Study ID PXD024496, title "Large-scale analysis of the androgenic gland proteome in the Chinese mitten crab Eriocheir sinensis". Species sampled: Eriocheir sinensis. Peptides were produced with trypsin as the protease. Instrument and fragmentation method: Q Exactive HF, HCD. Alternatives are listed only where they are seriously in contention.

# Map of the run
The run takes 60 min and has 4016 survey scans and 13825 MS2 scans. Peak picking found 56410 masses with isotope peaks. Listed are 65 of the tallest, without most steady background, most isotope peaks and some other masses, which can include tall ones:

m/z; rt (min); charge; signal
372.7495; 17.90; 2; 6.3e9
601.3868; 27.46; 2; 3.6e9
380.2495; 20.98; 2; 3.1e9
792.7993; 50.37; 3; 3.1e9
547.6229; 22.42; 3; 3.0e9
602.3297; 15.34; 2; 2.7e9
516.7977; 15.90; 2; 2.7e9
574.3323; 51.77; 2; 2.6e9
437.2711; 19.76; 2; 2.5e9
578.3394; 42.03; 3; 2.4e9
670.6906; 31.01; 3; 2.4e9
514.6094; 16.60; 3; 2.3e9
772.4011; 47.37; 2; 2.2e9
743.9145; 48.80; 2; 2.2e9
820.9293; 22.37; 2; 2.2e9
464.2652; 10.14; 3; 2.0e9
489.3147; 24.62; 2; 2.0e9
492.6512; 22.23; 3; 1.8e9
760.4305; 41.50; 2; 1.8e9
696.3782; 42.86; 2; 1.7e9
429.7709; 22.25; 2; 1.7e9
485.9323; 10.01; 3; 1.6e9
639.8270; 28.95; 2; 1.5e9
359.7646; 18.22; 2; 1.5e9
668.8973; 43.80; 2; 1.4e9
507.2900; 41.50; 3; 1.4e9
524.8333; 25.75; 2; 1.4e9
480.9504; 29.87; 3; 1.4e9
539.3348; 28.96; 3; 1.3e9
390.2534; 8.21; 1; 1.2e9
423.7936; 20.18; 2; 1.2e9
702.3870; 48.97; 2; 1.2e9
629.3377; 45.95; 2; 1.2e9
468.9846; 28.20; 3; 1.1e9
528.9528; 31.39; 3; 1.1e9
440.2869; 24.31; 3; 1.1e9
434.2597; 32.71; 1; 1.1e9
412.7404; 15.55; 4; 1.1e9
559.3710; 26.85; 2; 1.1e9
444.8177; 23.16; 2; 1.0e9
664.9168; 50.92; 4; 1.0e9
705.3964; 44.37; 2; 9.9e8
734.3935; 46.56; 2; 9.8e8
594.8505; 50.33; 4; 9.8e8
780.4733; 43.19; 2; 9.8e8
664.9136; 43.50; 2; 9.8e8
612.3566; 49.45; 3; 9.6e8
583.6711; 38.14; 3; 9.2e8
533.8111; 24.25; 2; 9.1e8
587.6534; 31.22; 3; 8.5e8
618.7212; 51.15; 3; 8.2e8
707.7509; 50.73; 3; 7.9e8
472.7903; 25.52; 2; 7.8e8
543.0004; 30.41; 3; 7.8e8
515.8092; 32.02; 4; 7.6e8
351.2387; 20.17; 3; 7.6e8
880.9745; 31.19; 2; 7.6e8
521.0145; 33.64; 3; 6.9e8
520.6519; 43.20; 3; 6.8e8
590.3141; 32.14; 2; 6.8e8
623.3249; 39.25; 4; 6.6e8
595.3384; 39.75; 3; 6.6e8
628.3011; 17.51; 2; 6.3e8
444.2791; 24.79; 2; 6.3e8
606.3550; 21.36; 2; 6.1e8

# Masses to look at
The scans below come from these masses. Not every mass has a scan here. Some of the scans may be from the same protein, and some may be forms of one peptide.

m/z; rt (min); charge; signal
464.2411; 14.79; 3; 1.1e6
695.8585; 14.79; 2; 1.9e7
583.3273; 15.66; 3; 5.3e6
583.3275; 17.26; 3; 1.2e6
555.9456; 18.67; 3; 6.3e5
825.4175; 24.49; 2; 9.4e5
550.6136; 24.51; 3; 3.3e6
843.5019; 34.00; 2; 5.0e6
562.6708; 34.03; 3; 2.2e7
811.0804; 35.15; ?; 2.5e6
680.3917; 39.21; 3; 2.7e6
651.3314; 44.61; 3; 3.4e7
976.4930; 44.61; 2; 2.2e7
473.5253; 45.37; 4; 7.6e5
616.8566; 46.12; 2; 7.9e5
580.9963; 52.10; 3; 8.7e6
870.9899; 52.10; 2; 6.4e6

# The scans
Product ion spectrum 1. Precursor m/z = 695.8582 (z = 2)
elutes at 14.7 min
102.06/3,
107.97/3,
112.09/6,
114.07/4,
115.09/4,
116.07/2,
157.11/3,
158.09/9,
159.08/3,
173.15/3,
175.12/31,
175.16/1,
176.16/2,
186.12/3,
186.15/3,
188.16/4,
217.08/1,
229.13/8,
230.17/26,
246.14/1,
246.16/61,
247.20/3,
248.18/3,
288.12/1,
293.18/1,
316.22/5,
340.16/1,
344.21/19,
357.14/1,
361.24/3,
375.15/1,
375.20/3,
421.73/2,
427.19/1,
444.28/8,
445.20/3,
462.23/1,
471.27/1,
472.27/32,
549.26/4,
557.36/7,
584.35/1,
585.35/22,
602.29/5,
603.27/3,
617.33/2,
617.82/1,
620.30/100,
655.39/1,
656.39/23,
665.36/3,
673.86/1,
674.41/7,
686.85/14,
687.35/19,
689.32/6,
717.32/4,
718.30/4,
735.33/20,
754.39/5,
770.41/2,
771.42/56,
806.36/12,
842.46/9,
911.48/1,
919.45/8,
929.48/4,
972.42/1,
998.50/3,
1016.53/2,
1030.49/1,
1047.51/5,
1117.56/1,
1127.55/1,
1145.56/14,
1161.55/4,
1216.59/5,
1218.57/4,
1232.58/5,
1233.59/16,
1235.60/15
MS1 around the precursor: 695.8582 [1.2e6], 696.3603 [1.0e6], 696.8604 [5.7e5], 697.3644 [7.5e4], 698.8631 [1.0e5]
What each peak is:
175.12	y(1) +R
246.16	y(2) +A
375.20	y(3) +E
462.23	y(4) +S
549.26	y(5) +S
620.30	y(6) +A
735.33	y(7) +N[+0.9840]
806.36	y(8) +A
919.45	y(9) +L
1047.51	y(10) +Q
344.21	b(1) +[+229.1629]-N
472.27	b(2) +Q
585.35	b(3) +L
656.39	b(4) +A
771.42	b(5) +N[+0.9840]
842.46	b(6) +A
929.48	b(7) +S
1016.53	b(8) +S
1145.56	b(9) +E
157.11	y(1)-18
158.09	y(1)-17
229.13	y(2)-17
445.20	y(4)-17
602.29	y(6)-18
603.27	y(6)-17
717.32	y(7)-18
718.30	y(7)-17
1030.49	y(10)-17
754.39	b(5)-17
911.48	b(7)-18
998.50	b(8)-18
1127.55	b(9)-18
316.22	a(1)
444.28	a(2)
557.36	a(3)
1117.56	a(9)
686.85	precursor-18(2+)
687.35	precursor-17(2+)
159.08	internal AS
217.08	internal SE
288.12	internal SEA
375.15	internal ASSE
102.06	E immonium
112.09	R-17 immonium
230.17	intact tag
Peptide: [+229.1629]-NQLAN[+0.9840]ASSEAR
Estimated probability: 0.99
Alternatives: nothing close
Source protein: superoxide dismutase (MnSOD, I6LKW8, Eriocheir sinensis)

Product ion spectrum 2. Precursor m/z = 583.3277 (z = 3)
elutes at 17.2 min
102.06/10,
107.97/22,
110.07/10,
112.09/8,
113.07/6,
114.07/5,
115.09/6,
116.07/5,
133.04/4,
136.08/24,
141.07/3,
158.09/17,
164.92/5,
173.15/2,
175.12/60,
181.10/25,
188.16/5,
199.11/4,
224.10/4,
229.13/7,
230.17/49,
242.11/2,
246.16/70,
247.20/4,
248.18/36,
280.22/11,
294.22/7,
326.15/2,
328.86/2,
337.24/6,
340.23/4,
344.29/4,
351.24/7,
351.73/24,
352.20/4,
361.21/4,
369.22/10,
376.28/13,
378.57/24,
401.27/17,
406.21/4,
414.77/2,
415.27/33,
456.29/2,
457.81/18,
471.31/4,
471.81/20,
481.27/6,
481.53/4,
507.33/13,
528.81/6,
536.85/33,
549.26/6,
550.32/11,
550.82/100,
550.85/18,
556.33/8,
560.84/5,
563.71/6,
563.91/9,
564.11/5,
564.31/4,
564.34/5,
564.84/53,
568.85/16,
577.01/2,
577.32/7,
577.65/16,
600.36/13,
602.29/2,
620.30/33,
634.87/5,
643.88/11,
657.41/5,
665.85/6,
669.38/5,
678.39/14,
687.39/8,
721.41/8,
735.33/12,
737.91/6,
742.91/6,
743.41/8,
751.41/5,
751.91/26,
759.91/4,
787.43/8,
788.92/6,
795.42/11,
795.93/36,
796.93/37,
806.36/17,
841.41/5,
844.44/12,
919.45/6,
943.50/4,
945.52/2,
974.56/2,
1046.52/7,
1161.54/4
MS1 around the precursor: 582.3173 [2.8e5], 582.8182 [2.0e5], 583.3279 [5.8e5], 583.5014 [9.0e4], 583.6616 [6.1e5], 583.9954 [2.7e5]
Relative to scan 1, the neutral mass is about 357.26 Da heavier. Recurring here: scan 1's y(1), y(2), y(5), y(6), y(7), y(8) and y(9).
What each peak is:
175.12	y(1) +R
246.16	y(2) +A
549.26	y(5) +SSE
620.30	y(6) +A
735.33	y(7) +N[+0.9840]
806.36	y(8) +A
919.45	y(9) +L
1161.54	y(11) +NQ
294.22	b(1)(2+) +[+229.1629]-K[+229.1629]
351.24	b(2)(2+) +N
415.27	b(3)(2+) +Q
471.81	b(4)(2+) +L
507.33	b(5)(2+) +A
564.84	b(6)(2+) +N[+0.9840]
600.36	b(7)(2+) +A
643.88	b(8)(2+) +S
687.39	b(9)(2+) +S
751.91	b(10)(2+) +E
787.43	b(11)(2+) +A
158.09	y(1)-17
229.13	y(2)-17
602.29	y(6)-18
556.33	b(6)-17(2+)
634.87	b(8)-18(2+)
678.39	b(9)-18(2+)
742.91	b(10)-18(2+)
743.41	b(10)-17(2+)
577.32	precursor-18(3+)
577.65	precursor-17(3+)
102.06	E immonium
112.09	R-17 immonium
230.17	intact tag
Peptide: [+229.1629]-K[+229.1629]NQLAN[+0.9840]ASSEAR
Estimated probability: 0.99
Alternatives: nothing close
Source protein: superoxide dismutase (MnSOD, I6LKW8, Eriocheir sinensis)

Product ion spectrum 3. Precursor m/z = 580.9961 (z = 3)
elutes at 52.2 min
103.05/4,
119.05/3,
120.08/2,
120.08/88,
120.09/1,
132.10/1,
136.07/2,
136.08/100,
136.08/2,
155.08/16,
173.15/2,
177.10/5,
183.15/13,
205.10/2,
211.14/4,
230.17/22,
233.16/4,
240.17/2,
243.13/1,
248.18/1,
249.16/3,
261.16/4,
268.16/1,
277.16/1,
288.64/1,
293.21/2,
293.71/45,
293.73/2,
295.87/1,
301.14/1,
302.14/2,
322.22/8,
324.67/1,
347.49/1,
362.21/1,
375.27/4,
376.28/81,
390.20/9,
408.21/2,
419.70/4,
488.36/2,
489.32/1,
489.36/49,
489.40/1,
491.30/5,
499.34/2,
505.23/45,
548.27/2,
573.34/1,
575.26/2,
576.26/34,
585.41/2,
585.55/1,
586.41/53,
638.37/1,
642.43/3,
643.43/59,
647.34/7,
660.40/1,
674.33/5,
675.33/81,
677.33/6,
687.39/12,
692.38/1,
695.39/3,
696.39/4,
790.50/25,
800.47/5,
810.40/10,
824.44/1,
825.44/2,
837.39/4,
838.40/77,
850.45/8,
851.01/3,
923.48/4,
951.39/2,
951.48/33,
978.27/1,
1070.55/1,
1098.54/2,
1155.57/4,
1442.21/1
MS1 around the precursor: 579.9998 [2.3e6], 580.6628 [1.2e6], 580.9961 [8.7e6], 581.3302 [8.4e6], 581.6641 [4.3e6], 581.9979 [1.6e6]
What each peak is:
376.28	y(1) +K[+229.1629]
489.36	y(2) +L
586.41	y(3) +P
293.71	y(3)(2+)
643.43	y(4) +G
322.22	y(4)(2+)
790.50	y(5) +F
390.20	b(1) +[+229.1629]-C[+57.0215]
505.23	b(2) +N[+0.9840]
576.26	b(3) +A
675.33	b(4) +V
838.40	b(5) +Y
951.48	b(6) +L
1098.54	b(7) +F
1155.57	b(8) +G
362.21	a(1)
548.27	a(3)
647.34	a(4)
810.40	a(5)
923.48	a(6)
1070.55	a(7)
155.08	internal GP
177.10	internal FG-28
183.15	internal PL-28
205.10	internal FG
211.14	internal PL
233.16	internal LF-28
249.16	internal YL-28
261.16	internal LF
268.16	internal GPL
277.16	internal YL
120.08	F immonium
136.08	Y immonium
230.17	intact tag
Peptide: [+229.1629]-C[+57.0215]N[+0.9840]AVYLFGPLK[+229.1629]
Estimated probability: 0.99
Alternatives: nothing close
Source protein: Sarcoplasmic calcium-binding protein variant b (SCPb, A0A0B5JGW7, Eriocheir sinensis)

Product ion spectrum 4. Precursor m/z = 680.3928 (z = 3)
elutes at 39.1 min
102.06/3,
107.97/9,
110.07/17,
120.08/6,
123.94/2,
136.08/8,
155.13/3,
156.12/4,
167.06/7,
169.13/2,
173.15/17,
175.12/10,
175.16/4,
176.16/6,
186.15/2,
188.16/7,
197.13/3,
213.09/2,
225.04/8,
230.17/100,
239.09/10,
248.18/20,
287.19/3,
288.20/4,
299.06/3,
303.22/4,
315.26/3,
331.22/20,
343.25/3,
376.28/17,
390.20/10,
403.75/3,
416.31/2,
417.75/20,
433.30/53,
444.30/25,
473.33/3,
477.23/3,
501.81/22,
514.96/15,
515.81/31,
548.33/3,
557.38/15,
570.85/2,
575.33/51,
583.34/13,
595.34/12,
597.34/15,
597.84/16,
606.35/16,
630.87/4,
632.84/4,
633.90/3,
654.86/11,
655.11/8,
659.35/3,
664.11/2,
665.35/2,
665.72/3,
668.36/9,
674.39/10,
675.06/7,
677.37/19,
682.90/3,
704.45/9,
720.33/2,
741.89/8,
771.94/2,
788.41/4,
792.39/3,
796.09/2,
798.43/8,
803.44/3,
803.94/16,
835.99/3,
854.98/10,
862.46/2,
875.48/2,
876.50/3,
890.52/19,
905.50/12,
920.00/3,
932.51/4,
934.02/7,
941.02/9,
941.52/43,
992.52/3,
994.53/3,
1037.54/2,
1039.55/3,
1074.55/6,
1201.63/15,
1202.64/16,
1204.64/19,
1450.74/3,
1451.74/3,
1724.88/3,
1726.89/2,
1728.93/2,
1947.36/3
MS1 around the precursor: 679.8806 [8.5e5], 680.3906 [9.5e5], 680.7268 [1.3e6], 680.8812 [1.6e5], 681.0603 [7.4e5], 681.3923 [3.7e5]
What each peak is:
376.28	y(1) +K[+229.1629]
433.30	y(2) +G
548.33	y(3) +D
677.37	y(4) +E
792.39	y(5) +D
575.33	y(6)(2+) +K[+229.1629]
632.84	y(7)(2+) +D
668.36	y(8)(2+) +A
741.89	y(9)(2+) +F
798.43	y(10)(2+) +L
854.98	y(11)(2+) +I
331.22	b(1) +[+229.1629]-T
444.30	b(2) +I
557.38	b(3) +L
704.45	b(4) +F
890.52	b(6) +AD
803.94	b(10)(2+)
659.35	y(4)-18
303.22	a(1)
416.31	a(2)
674.39	precursor-18(3+)
102.06	E immonium
120.08	F immonium
230.17	intact tag
Peptide: [+229.1629]-TILFADK[+229.1629]DEDGK[+229.1629]
Estimated probability: 0.99
Alternatives: nothing close
Source protein: Calcineurin subunit B (CN-B, A0A0B4UGQ8, Eriocheir sinensis)

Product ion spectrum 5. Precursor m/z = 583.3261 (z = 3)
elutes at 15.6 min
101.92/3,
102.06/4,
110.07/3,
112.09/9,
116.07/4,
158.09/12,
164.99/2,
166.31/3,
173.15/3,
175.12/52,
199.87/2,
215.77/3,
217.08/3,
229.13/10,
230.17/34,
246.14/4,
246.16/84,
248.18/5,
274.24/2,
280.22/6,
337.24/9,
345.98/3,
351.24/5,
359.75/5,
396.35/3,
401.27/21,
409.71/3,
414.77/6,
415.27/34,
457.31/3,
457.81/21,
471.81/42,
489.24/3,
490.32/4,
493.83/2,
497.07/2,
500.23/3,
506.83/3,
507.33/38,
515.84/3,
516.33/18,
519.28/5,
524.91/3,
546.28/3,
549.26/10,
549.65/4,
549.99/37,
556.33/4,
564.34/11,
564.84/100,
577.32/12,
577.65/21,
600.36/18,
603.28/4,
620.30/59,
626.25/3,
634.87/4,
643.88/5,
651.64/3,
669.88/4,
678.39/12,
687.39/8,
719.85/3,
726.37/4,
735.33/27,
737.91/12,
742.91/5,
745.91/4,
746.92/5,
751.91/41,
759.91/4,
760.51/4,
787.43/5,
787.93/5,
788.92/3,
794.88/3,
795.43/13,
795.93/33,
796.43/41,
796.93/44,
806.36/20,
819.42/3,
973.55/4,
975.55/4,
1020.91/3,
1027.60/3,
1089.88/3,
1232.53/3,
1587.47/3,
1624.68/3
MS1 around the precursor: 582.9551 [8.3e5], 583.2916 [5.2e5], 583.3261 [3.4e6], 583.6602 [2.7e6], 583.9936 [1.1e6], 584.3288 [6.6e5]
Same precursor as scan 2, but 2 min earlier. The peaks in common include scan 2's b(10)(2+), b(11)(2+), y(1), y(2), y(5), y(6), y(7) and y(8).
What each peak is:
175.12	y(1) +R
246.16	y(2) +A
549.26	y(5) +SSE
620.30	y(6) +A
735.33	y(7) +N[+0.9840]
806.36	y(8) +A
351.24	b(2)(2+) +[+229.1629]-K[+229.1629]N
415.27	b(3)(2+) +Q
471.81	b(4)(2+) +L
507.33	b(5)(2+) +A
564.84	b(6)(2+) +N[+0.9840]
600.36	b(7)(2+) +A
643.88	b(8)(2+) +S
687.39	b(9)(2+) +S
751.91	b(10)(2+) +E
787.43	b(11)(2+) +A
158.09	y(1)-17
229.13	y(2)-17
603.28	y(6)-17
556.33	b(6)-17(2+)
634.87	b(8)-18(2+)
678.39	b(9)-18(2+)
742.91	b(10)-18(2+)
577.32	precursor-18(3+)
577.65	precursor-17(3+)
217.08	internal SE
102.06	E immonium
112.09	R-17 immonium
230.17	intact tag
787.93	b(11)(2+) iso1
Peptide: [+229.1629]-K[+229.1629]NQLAN[+0.9840]ASSEAR
Estimated probability: 0.99
Alternatives: nothing close
Source protein: superoxide dismutase (MnSOD, I6LKW8, Eriocheir sinensis)

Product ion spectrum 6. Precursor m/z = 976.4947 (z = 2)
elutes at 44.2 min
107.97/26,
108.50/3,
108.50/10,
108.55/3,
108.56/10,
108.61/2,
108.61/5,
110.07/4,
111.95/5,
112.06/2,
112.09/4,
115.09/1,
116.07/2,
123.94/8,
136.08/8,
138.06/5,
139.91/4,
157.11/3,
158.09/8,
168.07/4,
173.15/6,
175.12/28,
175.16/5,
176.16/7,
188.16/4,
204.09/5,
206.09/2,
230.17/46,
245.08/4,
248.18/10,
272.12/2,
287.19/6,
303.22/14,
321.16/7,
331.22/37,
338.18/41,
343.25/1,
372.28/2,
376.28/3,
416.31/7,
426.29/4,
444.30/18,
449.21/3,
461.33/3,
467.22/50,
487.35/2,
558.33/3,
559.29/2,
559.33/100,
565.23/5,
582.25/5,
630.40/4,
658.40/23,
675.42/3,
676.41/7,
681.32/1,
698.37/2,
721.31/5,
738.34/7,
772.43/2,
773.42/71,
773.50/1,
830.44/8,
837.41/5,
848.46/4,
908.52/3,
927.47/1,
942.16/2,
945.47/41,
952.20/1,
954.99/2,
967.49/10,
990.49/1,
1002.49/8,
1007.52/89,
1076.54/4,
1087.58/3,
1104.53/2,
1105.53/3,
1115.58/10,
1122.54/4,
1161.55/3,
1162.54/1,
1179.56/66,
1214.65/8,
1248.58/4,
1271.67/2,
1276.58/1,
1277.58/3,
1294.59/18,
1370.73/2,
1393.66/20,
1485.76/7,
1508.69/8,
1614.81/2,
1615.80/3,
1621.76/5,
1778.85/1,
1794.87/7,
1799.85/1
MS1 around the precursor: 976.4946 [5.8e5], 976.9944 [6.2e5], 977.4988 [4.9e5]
What each peak is:
175.12	y(1) +R
338.18	y(2) +Y
467.22	y(3) +E
582.25	y(4) +D
681.32	y(5) +V
738.34	y(6) +G
837.41	y(7) +V
1007.52	y(9) +GL
1122.54	y(10) +D
1179.56	y(11) +G
1294.59	y(12) +N[+0.9840]
1393.66	y(13) +V
1508.69	y(14) +D
1621.76	y(15) +I
331.22	b(1) +[+229.1629]-T
444.30	b(2) +I
559.33	b(3) +D
658.40	b(4) +V
773.42	b(5) +N[+0.9840]
830.44	b(6) +G
945.47	b(7) +D
1002.49	b(8) +G
1115.58	b(9) +L
1214.65	b(10) +V
1271.67	b(11) +G
1370.73	b(12) +V
1485.76	b(13) +D
1614.81	b(14) +E
157.11	y(1)-18
158.09	y(1)-17
321.16	y(2)-17
449.21	y(3)-18
565.23	y(4)-17
721.31	y(6)-17
990.49	y(9)-17
1104.53	y(10)-18
1161.55	y(11)-18
1162.54	y(11)-17
1276.58	y(12)-18
426.29	b(2)-18
927.47	b(7)-18
303.22	a(1)
416.31	a(2)
630.40	a(4)
1087.58	a(9)
967.49	precursor-18(2+)
245.08	internal DE
272.12	internal VN[+0.9840]G
112.09	R-17 immonium
136.08	Y immonium
230.17	intact tag
Peptide: [+229.1629]-TIDVN[+0.9840]GDGLVGVDEYR
Estimated probability: 0.99
Alternatives: nothing close
Source protein: a variant or close relative of Sarcoplasmic calcium-binding protein variant b (SCPb, A0A0B5JGW7, Eriocheir sinensis)

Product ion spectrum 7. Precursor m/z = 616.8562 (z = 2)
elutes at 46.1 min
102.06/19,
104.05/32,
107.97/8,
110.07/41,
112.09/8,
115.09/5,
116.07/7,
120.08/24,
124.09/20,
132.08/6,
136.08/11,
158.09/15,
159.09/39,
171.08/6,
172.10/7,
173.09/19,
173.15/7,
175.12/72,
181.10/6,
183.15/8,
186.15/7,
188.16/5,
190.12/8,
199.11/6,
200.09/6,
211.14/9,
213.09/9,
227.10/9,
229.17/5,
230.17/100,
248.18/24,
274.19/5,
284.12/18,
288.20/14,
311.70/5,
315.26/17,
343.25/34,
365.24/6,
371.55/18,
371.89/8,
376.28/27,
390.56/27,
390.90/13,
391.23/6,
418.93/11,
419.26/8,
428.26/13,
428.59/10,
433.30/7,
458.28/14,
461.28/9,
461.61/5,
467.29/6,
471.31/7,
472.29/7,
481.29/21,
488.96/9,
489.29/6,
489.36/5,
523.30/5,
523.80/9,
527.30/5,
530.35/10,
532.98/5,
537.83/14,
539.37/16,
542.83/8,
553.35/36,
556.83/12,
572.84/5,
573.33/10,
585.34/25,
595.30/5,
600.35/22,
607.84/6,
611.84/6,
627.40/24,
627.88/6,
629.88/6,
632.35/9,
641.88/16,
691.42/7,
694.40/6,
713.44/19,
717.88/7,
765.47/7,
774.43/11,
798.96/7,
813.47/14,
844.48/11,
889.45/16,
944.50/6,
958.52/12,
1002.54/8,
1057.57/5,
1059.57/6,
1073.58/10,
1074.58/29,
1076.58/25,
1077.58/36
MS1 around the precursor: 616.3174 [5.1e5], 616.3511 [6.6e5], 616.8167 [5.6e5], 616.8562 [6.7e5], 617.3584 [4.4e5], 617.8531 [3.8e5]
What each peak is:
175.12	y(1) +R
274.19	y(2) +V
632.35	y(5) +LMN
889.45	y(7) +QE
343.25	b(1) +[+229.1629]-L
471.31	b(2) +Q
600.35	b(3) +E
713.44	b(4) +L
844.48	b(5) +M
958.52	b(6) +N
158.09	y(1)-17
315.26	a(1)
607.84	precursor-17(2+)
102.06	E immonium
104.05	M immonium
112.09	R-17 immonium
230.17	intact tag
Peptide: [+229.1629]-LQELMNVR at M+1
Estimated probability: 0.99
Alternatives: nothing close
Source protein: Epidermal growth factor receptor (A0A8K1X2X9, Eriocheir sinensis)

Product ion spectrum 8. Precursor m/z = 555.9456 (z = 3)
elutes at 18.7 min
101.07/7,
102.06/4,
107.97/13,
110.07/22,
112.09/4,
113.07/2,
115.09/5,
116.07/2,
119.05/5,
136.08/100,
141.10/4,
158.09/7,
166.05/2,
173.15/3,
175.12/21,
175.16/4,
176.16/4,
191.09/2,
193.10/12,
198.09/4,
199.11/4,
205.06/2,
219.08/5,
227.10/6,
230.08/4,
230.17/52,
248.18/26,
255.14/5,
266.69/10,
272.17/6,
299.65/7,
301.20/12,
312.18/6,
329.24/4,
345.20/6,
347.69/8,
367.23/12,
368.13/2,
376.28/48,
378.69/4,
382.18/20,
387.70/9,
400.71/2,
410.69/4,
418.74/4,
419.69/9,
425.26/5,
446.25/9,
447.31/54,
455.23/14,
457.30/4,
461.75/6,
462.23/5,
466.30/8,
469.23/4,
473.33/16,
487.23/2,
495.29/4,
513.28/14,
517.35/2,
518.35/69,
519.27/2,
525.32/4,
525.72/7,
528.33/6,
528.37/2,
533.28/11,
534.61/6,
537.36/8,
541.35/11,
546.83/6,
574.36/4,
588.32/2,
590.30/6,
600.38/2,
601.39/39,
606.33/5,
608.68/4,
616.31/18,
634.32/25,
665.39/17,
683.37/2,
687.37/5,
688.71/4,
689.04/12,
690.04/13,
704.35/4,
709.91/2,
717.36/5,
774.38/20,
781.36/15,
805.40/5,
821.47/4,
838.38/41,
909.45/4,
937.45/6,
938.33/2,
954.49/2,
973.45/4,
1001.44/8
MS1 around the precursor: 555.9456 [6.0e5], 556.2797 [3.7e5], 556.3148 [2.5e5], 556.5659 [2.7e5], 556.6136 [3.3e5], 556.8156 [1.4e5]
What each peak is:
376.28	y(1) +K[+229.1629]
447.31	y(2) +A
518.35	y(3) +A
665.39	y(4) +M[+15.9949]
345.20	b(1) +[+229.1629]-D
446.25	b(2) +T
533.28	b(3) +S
634.32	b(4) +T
781.36	b(5) +M[+15.9949]
838.38	b(6) +G
1001.44	b(7) +Y
601.39	y(4)-64
821.47	y(6)-64
616.31	b(4)-18
717.36	b(5)-64
774.38	b(6)-64
937.45	b(7)-64
606.33	a(4)
973.45	a(7)
534.61	precursor-64(3+)
368.13	internal M[+15.9949]GY
136.08	Y immonium
230.17	intact tag
Peptide: [+229.1629]-DTSTM[+15.9949]GYM[+15.9949]AAK[+229.1629]
Estimated probability: 0.99
Alternatives: nothing close
Source protein: Heat shock protein 83 (HSP90, C4MX30, Eriocheir sinensis)

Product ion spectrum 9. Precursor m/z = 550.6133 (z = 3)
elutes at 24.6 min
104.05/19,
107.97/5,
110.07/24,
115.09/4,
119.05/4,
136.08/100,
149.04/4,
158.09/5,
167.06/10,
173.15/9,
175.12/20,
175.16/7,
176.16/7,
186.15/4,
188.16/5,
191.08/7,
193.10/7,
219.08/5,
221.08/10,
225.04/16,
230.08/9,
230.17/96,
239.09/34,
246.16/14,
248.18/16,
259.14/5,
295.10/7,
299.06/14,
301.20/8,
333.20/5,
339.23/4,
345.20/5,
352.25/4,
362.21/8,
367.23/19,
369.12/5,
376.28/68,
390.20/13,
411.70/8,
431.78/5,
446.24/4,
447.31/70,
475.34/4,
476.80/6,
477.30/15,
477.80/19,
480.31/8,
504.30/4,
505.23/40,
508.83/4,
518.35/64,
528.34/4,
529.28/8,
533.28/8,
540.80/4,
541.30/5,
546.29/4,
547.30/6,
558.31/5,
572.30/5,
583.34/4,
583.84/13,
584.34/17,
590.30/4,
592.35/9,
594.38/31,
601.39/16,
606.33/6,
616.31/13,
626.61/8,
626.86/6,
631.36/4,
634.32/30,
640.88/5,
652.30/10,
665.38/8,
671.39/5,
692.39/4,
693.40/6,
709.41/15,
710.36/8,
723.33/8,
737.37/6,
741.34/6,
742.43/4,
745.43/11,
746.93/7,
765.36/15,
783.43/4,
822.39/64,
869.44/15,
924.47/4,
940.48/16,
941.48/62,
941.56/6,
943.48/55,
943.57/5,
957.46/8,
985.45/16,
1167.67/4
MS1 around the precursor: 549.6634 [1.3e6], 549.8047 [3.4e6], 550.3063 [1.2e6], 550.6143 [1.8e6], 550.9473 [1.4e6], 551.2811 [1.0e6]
Compared with scan 8, the neutral mass is about 16.00 Da lighter. Recurring here: scan 8's b(1), b(2), b(3), b(4), y(1), y(2), y(3) and y(4). Shifted by that mass: scan 8's b(5) to 765.36, b(6) to 822.39, b(7) to 985.45.
What each peak is:
376.28	y(1) +K[+229.1629]
447.31	y(2) +A
518.35	y(3) +A
665.38	y(4) +M[+15.9949]
333.20	y(4)(2+)
345.20	b(1) +[+229.1629]-D
446.24	b(2) +T
533.28	b(3) +S
634.32	b(4) +T
765.36	b(5) +M
822.39	b(6) +G
985.45	b(7) +Y
601.39	y(4)-64
301.20	y(4)-64(2+)
616.31	b(4)-18
606.33	a(4)
737.37	a(5)
957.46	a(7)
529.28	precursor-64(3+)
104.05	M immonium
136.08	Y immonium
230.17	intact tag
Peptide: [+229.1629]-DTSTMGYM[+15.9949]AAK[+229.1629]
Estimated probability: 0.99
Alternatives: nothing close
Source protein: Heat shock protein 83 (HSP90, C4MX30, Eriocheir sinensis)

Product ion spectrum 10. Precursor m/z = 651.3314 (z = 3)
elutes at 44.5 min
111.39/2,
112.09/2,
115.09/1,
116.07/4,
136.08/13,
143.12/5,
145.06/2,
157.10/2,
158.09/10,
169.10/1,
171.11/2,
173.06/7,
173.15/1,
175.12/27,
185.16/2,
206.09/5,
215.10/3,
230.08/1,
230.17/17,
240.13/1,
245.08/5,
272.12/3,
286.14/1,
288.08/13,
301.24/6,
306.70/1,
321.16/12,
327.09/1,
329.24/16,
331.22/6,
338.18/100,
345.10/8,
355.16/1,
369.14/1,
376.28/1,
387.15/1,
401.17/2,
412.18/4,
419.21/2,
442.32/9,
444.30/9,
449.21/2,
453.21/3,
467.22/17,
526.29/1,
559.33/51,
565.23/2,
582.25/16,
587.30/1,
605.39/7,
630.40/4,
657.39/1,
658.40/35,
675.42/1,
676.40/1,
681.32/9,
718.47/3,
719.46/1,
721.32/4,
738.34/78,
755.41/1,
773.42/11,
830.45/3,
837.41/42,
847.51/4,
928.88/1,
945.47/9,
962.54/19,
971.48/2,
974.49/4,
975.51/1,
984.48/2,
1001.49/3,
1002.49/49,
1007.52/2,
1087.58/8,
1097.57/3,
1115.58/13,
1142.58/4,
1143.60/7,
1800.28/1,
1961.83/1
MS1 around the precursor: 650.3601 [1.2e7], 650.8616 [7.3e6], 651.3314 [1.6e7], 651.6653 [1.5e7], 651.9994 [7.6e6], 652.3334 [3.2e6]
The same neutral mass as scan 6, at another charge and at about the same time. Recurring here: scan 6's y(1), y(2), y(3), y(4), y(5), y(6), y(7) and y(9).
What each peak is:
175.12	y(1) +R
338.18	y(2) +Y
467.22	y(3) +E
582.25	y(4) +D
681.32	y(5) +V
738.34	y(6) +G
837.41	y(7) +V
419.21	y(7)(2+)
1007.52	y(9) +GL
331.22	b(1) +[+229.1629]-T
444.30	b(2) +I
559.33	b(3) +D
658.40	b(4) +V
773.42	b(5) +N[+0.9840]
830.45	b(6) +G
945.47	b(7) +D
1002.49	b(8) +G
1115.58	b(9) +L
158.09	y(1)-17
321.16	y(2)-17
449.21	y(3)-18
565.23	y(4)-17
721.32	y(6)-17
755.41	b(5)-18
984.48	b(8)-18
1097.57	b(9)-18
630.40	a(4)
1087.58	a(9)
143.12	internal GL-28
145.06	internal N[+0.9840]G-28
157.10	internal VG
171.11	internal GL
173.06	internal N[+0.9840]G
215.10	internal DV
230.08	internal GDG
245.08	internal DE
272.12	internal VN[+0.9840]G
286.14	internal DGL
288.08	internal N[+0.9840]GD
345.10	internal N[+0.9840]GDG
387.15	internal DVN[+0.9840]G
401.17	internal GVDE
112.09	R-17 immonium
136.08	Y immonium
230.17	intact tag
Peptide: [+229.1629]-TIDVN[+0.9840]GDGLVGVDEYR
Estimated probability: 0.99
Alternatives: nothing close
Source protein: a variant or close relative of Sarcoplasmic calcium-binding protein variant b (SCPb, A0A0B5JGW7, Eriocheir sinensis)

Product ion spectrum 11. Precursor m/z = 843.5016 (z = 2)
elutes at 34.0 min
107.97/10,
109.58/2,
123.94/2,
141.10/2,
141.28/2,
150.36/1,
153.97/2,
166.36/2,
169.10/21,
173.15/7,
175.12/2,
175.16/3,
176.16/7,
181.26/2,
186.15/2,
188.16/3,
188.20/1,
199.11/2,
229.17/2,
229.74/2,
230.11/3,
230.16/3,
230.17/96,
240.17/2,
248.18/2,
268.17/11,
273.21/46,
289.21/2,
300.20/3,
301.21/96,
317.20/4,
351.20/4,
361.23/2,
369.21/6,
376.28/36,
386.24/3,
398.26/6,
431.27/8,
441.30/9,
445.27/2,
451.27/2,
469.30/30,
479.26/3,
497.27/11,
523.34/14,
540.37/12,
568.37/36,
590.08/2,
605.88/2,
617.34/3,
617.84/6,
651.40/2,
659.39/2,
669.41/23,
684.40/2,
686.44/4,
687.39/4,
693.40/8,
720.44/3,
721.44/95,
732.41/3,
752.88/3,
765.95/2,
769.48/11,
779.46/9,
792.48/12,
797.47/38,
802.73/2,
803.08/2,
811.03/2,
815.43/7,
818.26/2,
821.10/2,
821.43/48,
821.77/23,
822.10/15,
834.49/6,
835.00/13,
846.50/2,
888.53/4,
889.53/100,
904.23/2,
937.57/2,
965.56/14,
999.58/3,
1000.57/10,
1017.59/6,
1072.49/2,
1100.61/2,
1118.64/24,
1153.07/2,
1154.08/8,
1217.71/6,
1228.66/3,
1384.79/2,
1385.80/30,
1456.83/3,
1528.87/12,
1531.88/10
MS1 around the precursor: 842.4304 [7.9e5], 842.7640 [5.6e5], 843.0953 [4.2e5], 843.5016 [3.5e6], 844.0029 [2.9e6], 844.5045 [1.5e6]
What each peak is:
376.28	y(1) +K[+229.1629]
523.34	y(2) +F
721.44	y(4) +PT
792.48	y(5) +A
889.53	y(6) +P
445.27	y(6)(2+)
1017.59	y(7) +Q
1118.64	y(8) +T
1217.71	y(9) +V
1385.80	y(11) +PA
693.40	y(11)(2+)
301.21	b(1) +[+229.1629]-A
398.26	b(2) +P
469.30	b(3) +A
568.37	b(4) +V
669.41	b(5) +T
797.47	b(6) +Q
965.56	b(8) +PA
999.58	y(7)-18
1000.57	y(7)-17
684.40	y(11)-18(2+)
651.40	b(5)-18
779.46	b(6)-18
273.21	a(1)
441.30	a(3)
540.37	a(4)
769.48	a(6)
937.57	a(8)
834.49	precursor-18(2+)
835.00	precursor-17(2+)
141.10	internal PA-28
169.10	internal PA
199.11	internal PT
230.11	internal TQ
268.17	internal PAV
369.21	internal PAVT
497.27	internal PAVTQ
230.17	intact tag
Peptide: [+229.1629]-APAVTQPAPTFK[+229.1629]
Estimated probability: 0.99
Alternatives: nothing close
Source protein: thioredoxin-dependent peroxiredoxin (Prx3, A0A7G3S466, Eriocheir sinensis)

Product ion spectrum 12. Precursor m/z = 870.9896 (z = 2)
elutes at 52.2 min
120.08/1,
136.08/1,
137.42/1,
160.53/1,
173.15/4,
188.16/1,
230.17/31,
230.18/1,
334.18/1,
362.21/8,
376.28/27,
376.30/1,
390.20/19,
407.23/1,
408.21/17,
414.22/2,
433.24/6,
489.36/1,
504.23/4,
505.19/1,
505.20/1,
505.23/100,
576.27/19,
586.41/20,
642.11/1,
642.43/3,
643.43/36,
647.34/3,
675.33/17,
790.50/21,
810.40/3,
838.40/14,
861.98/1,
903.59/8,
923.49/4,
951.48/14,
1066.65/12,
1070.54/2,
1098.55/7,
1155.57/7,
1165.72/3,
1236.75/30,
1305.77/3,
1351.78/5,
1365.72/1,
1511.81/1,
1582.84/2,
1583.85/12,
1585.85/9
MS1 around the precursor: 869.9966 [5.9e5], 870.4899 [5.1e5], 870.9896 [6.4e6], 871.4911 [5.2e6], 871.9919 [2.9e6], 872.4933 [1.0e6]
The same neutral mass as scan 3, in a different charge state and at about the same time. Recurring here: that scan's b(6), b(7), b(8), y(1), y(2), y(3), y(4) and y(5).
What each peak is:
376.28	y(1) +K[+229.1629]
489.36	y(2) +L
586.41	y(3) +P
643.43	y(4) +G
790.50	y(5) +F
903.59	y(6) +L
1066.65	y(7) +Y
1165.72	y(8) +V
1236.75	y(9) +A
1351.78	y(10) +N[+0.9840]
390.20	b(1) +[+229.1629]-C[+57.0215]
505.23	b(2) +N[+0.9840]
576.27	b(3) +A
675.33	b(4) +V
838.40	b(5) +Y
951.48	b(6) +L
1098.55	b(7) +F
1155.57	b(8) +G
362.21	a(1)
647.34	a(4)
810.40	a(5)
923.49	a(6)
861.98	precursor-18(2+)
334.18	internal AVY
120.08	F immonium
136.08	Y immonium
230.17	intact tag
Peptide: [+229.1629]-C[+57.0215]N[+0.9840]AVYLFGPLK[+229.1629]
Estimated probability: 0.99
Alternatives: nothing close
Source protein: Sarcoplasmic calcium-binding protein variant b (SCPb, A0A0B5JGW7, Eriocheir sinensis)

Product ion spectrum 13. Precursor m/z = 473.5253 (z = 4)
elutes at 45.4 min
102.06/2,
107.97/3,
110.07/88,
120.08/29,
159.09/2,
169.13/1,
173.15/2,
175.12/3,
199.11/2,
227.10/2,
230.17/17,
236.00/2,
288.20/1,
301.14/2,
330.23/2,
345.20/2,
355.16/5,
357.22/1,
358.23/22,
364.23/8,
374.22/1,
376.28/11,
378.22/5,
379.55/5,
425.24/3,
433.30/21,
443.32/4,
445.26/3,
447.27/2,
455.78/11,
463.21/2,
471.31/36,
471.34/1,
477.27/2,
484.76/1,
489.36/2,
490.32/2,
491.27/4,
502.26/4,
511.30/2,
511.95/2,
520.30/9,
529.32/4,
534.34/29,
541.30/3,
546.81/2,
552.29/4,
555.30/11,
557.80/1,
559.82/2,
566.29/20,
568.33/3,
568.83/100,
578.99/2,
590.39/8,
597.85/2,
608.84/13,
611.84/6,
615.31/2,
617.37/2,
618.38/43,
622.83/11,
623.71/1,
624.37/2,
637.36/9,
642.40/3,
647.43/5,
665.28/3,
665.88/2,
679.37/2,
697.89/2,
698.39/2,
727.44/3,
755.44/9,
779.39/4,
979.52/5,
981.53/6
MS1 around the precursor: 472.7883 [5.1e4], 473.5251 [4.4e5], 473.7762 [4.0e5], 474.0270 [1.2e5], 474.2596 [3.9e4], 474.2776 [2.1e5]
What each peak is: nothing assigned
Peptide: unknown

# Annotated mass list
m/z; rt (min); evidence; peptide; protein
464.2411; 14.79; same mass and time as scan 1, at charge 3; [+229.1629]-NQLAN[+0.9840]ASSEAR; MnSOD
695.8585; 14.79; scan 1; [+229.1629]-NQLAN[+0.9840]ASSEAR; MnSOD
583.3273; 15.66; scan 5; [+229.1629]-K[+229.1629]NQLAN[+0.9840]ASSEAR; MnSOD
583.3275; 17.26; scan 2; [+229.1629]-K[+229.1629]NQLAN[+0.9840]ASSEAR; MnSOD
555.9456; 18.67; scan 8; [+229.1629]-DTSTM[+15.9949]GYM[+15.9949]AAK[+229.1629]; HSP90
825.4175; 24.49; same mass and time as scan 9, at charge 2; [+229.1629]-DTSTMGYM[+15.9949]AAK[+229.1629]; HSP90
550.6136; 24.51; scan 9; [+229.1629]-DTSTMGYM[+15.9949]AAK[+229.1629]; HSP90
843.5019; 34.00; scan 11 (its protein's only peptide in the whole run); [+229.1629]-APAVTQPAPTFK[+229.1629]; Prx3 (rests on one peptide)
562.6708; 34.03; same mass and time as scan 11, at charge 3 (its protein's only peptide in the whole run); [+229.1629]-APAVTQPAPTFK[+229.1629]; Prx3 (rests on one peptide)
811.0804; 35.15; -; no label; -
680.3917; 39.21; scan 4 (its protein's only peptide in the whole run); [+229.1629]-TILFADK[+229.1629]DEDGK[+229.1629]; CN-B (rests on one peptide)
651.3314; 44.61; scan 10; [+229.1629]-TIDVN[+0.9840]GDGLVGVDEYR; a variant or close relative of SCPb
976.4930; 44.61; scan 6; [+229.1629]-TIDVN[+0.9840]GDGLVGVDEYR; a variant or close relative of SCPb
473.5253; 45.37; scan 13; no label; -
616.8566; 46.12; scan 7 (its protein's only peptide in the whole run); [+229.1629]-LQELMNVR at M+1; Epidermal growth factor receptor (A0A8K1X2X9) (rests on one peptide)
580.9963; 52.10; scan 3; [+229.1629]-C[+57.0215]N[+0.9840]AVYLFGPLK[+229.1629]; SCPb
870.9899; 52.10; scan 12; [+229.1629]-C[+57.0215]N[+0.9840]AVYLFGPLK[+229.1629]; SCPb

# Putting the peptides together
- Scans 1, 2 and 5: 2 peptides of superoxide dismutase (MnSOD, I6LKW8, Eriocheir sinensis). These scans cover residues 28-39 of its 286 residues.
- Scans 3, 6, 10 and 12: 2 peptides of Sarcoplasmic calcium-binding protein variant b (SCPb, A0A0B5JGW7, Eriocheir sinensis) or of its close relatives.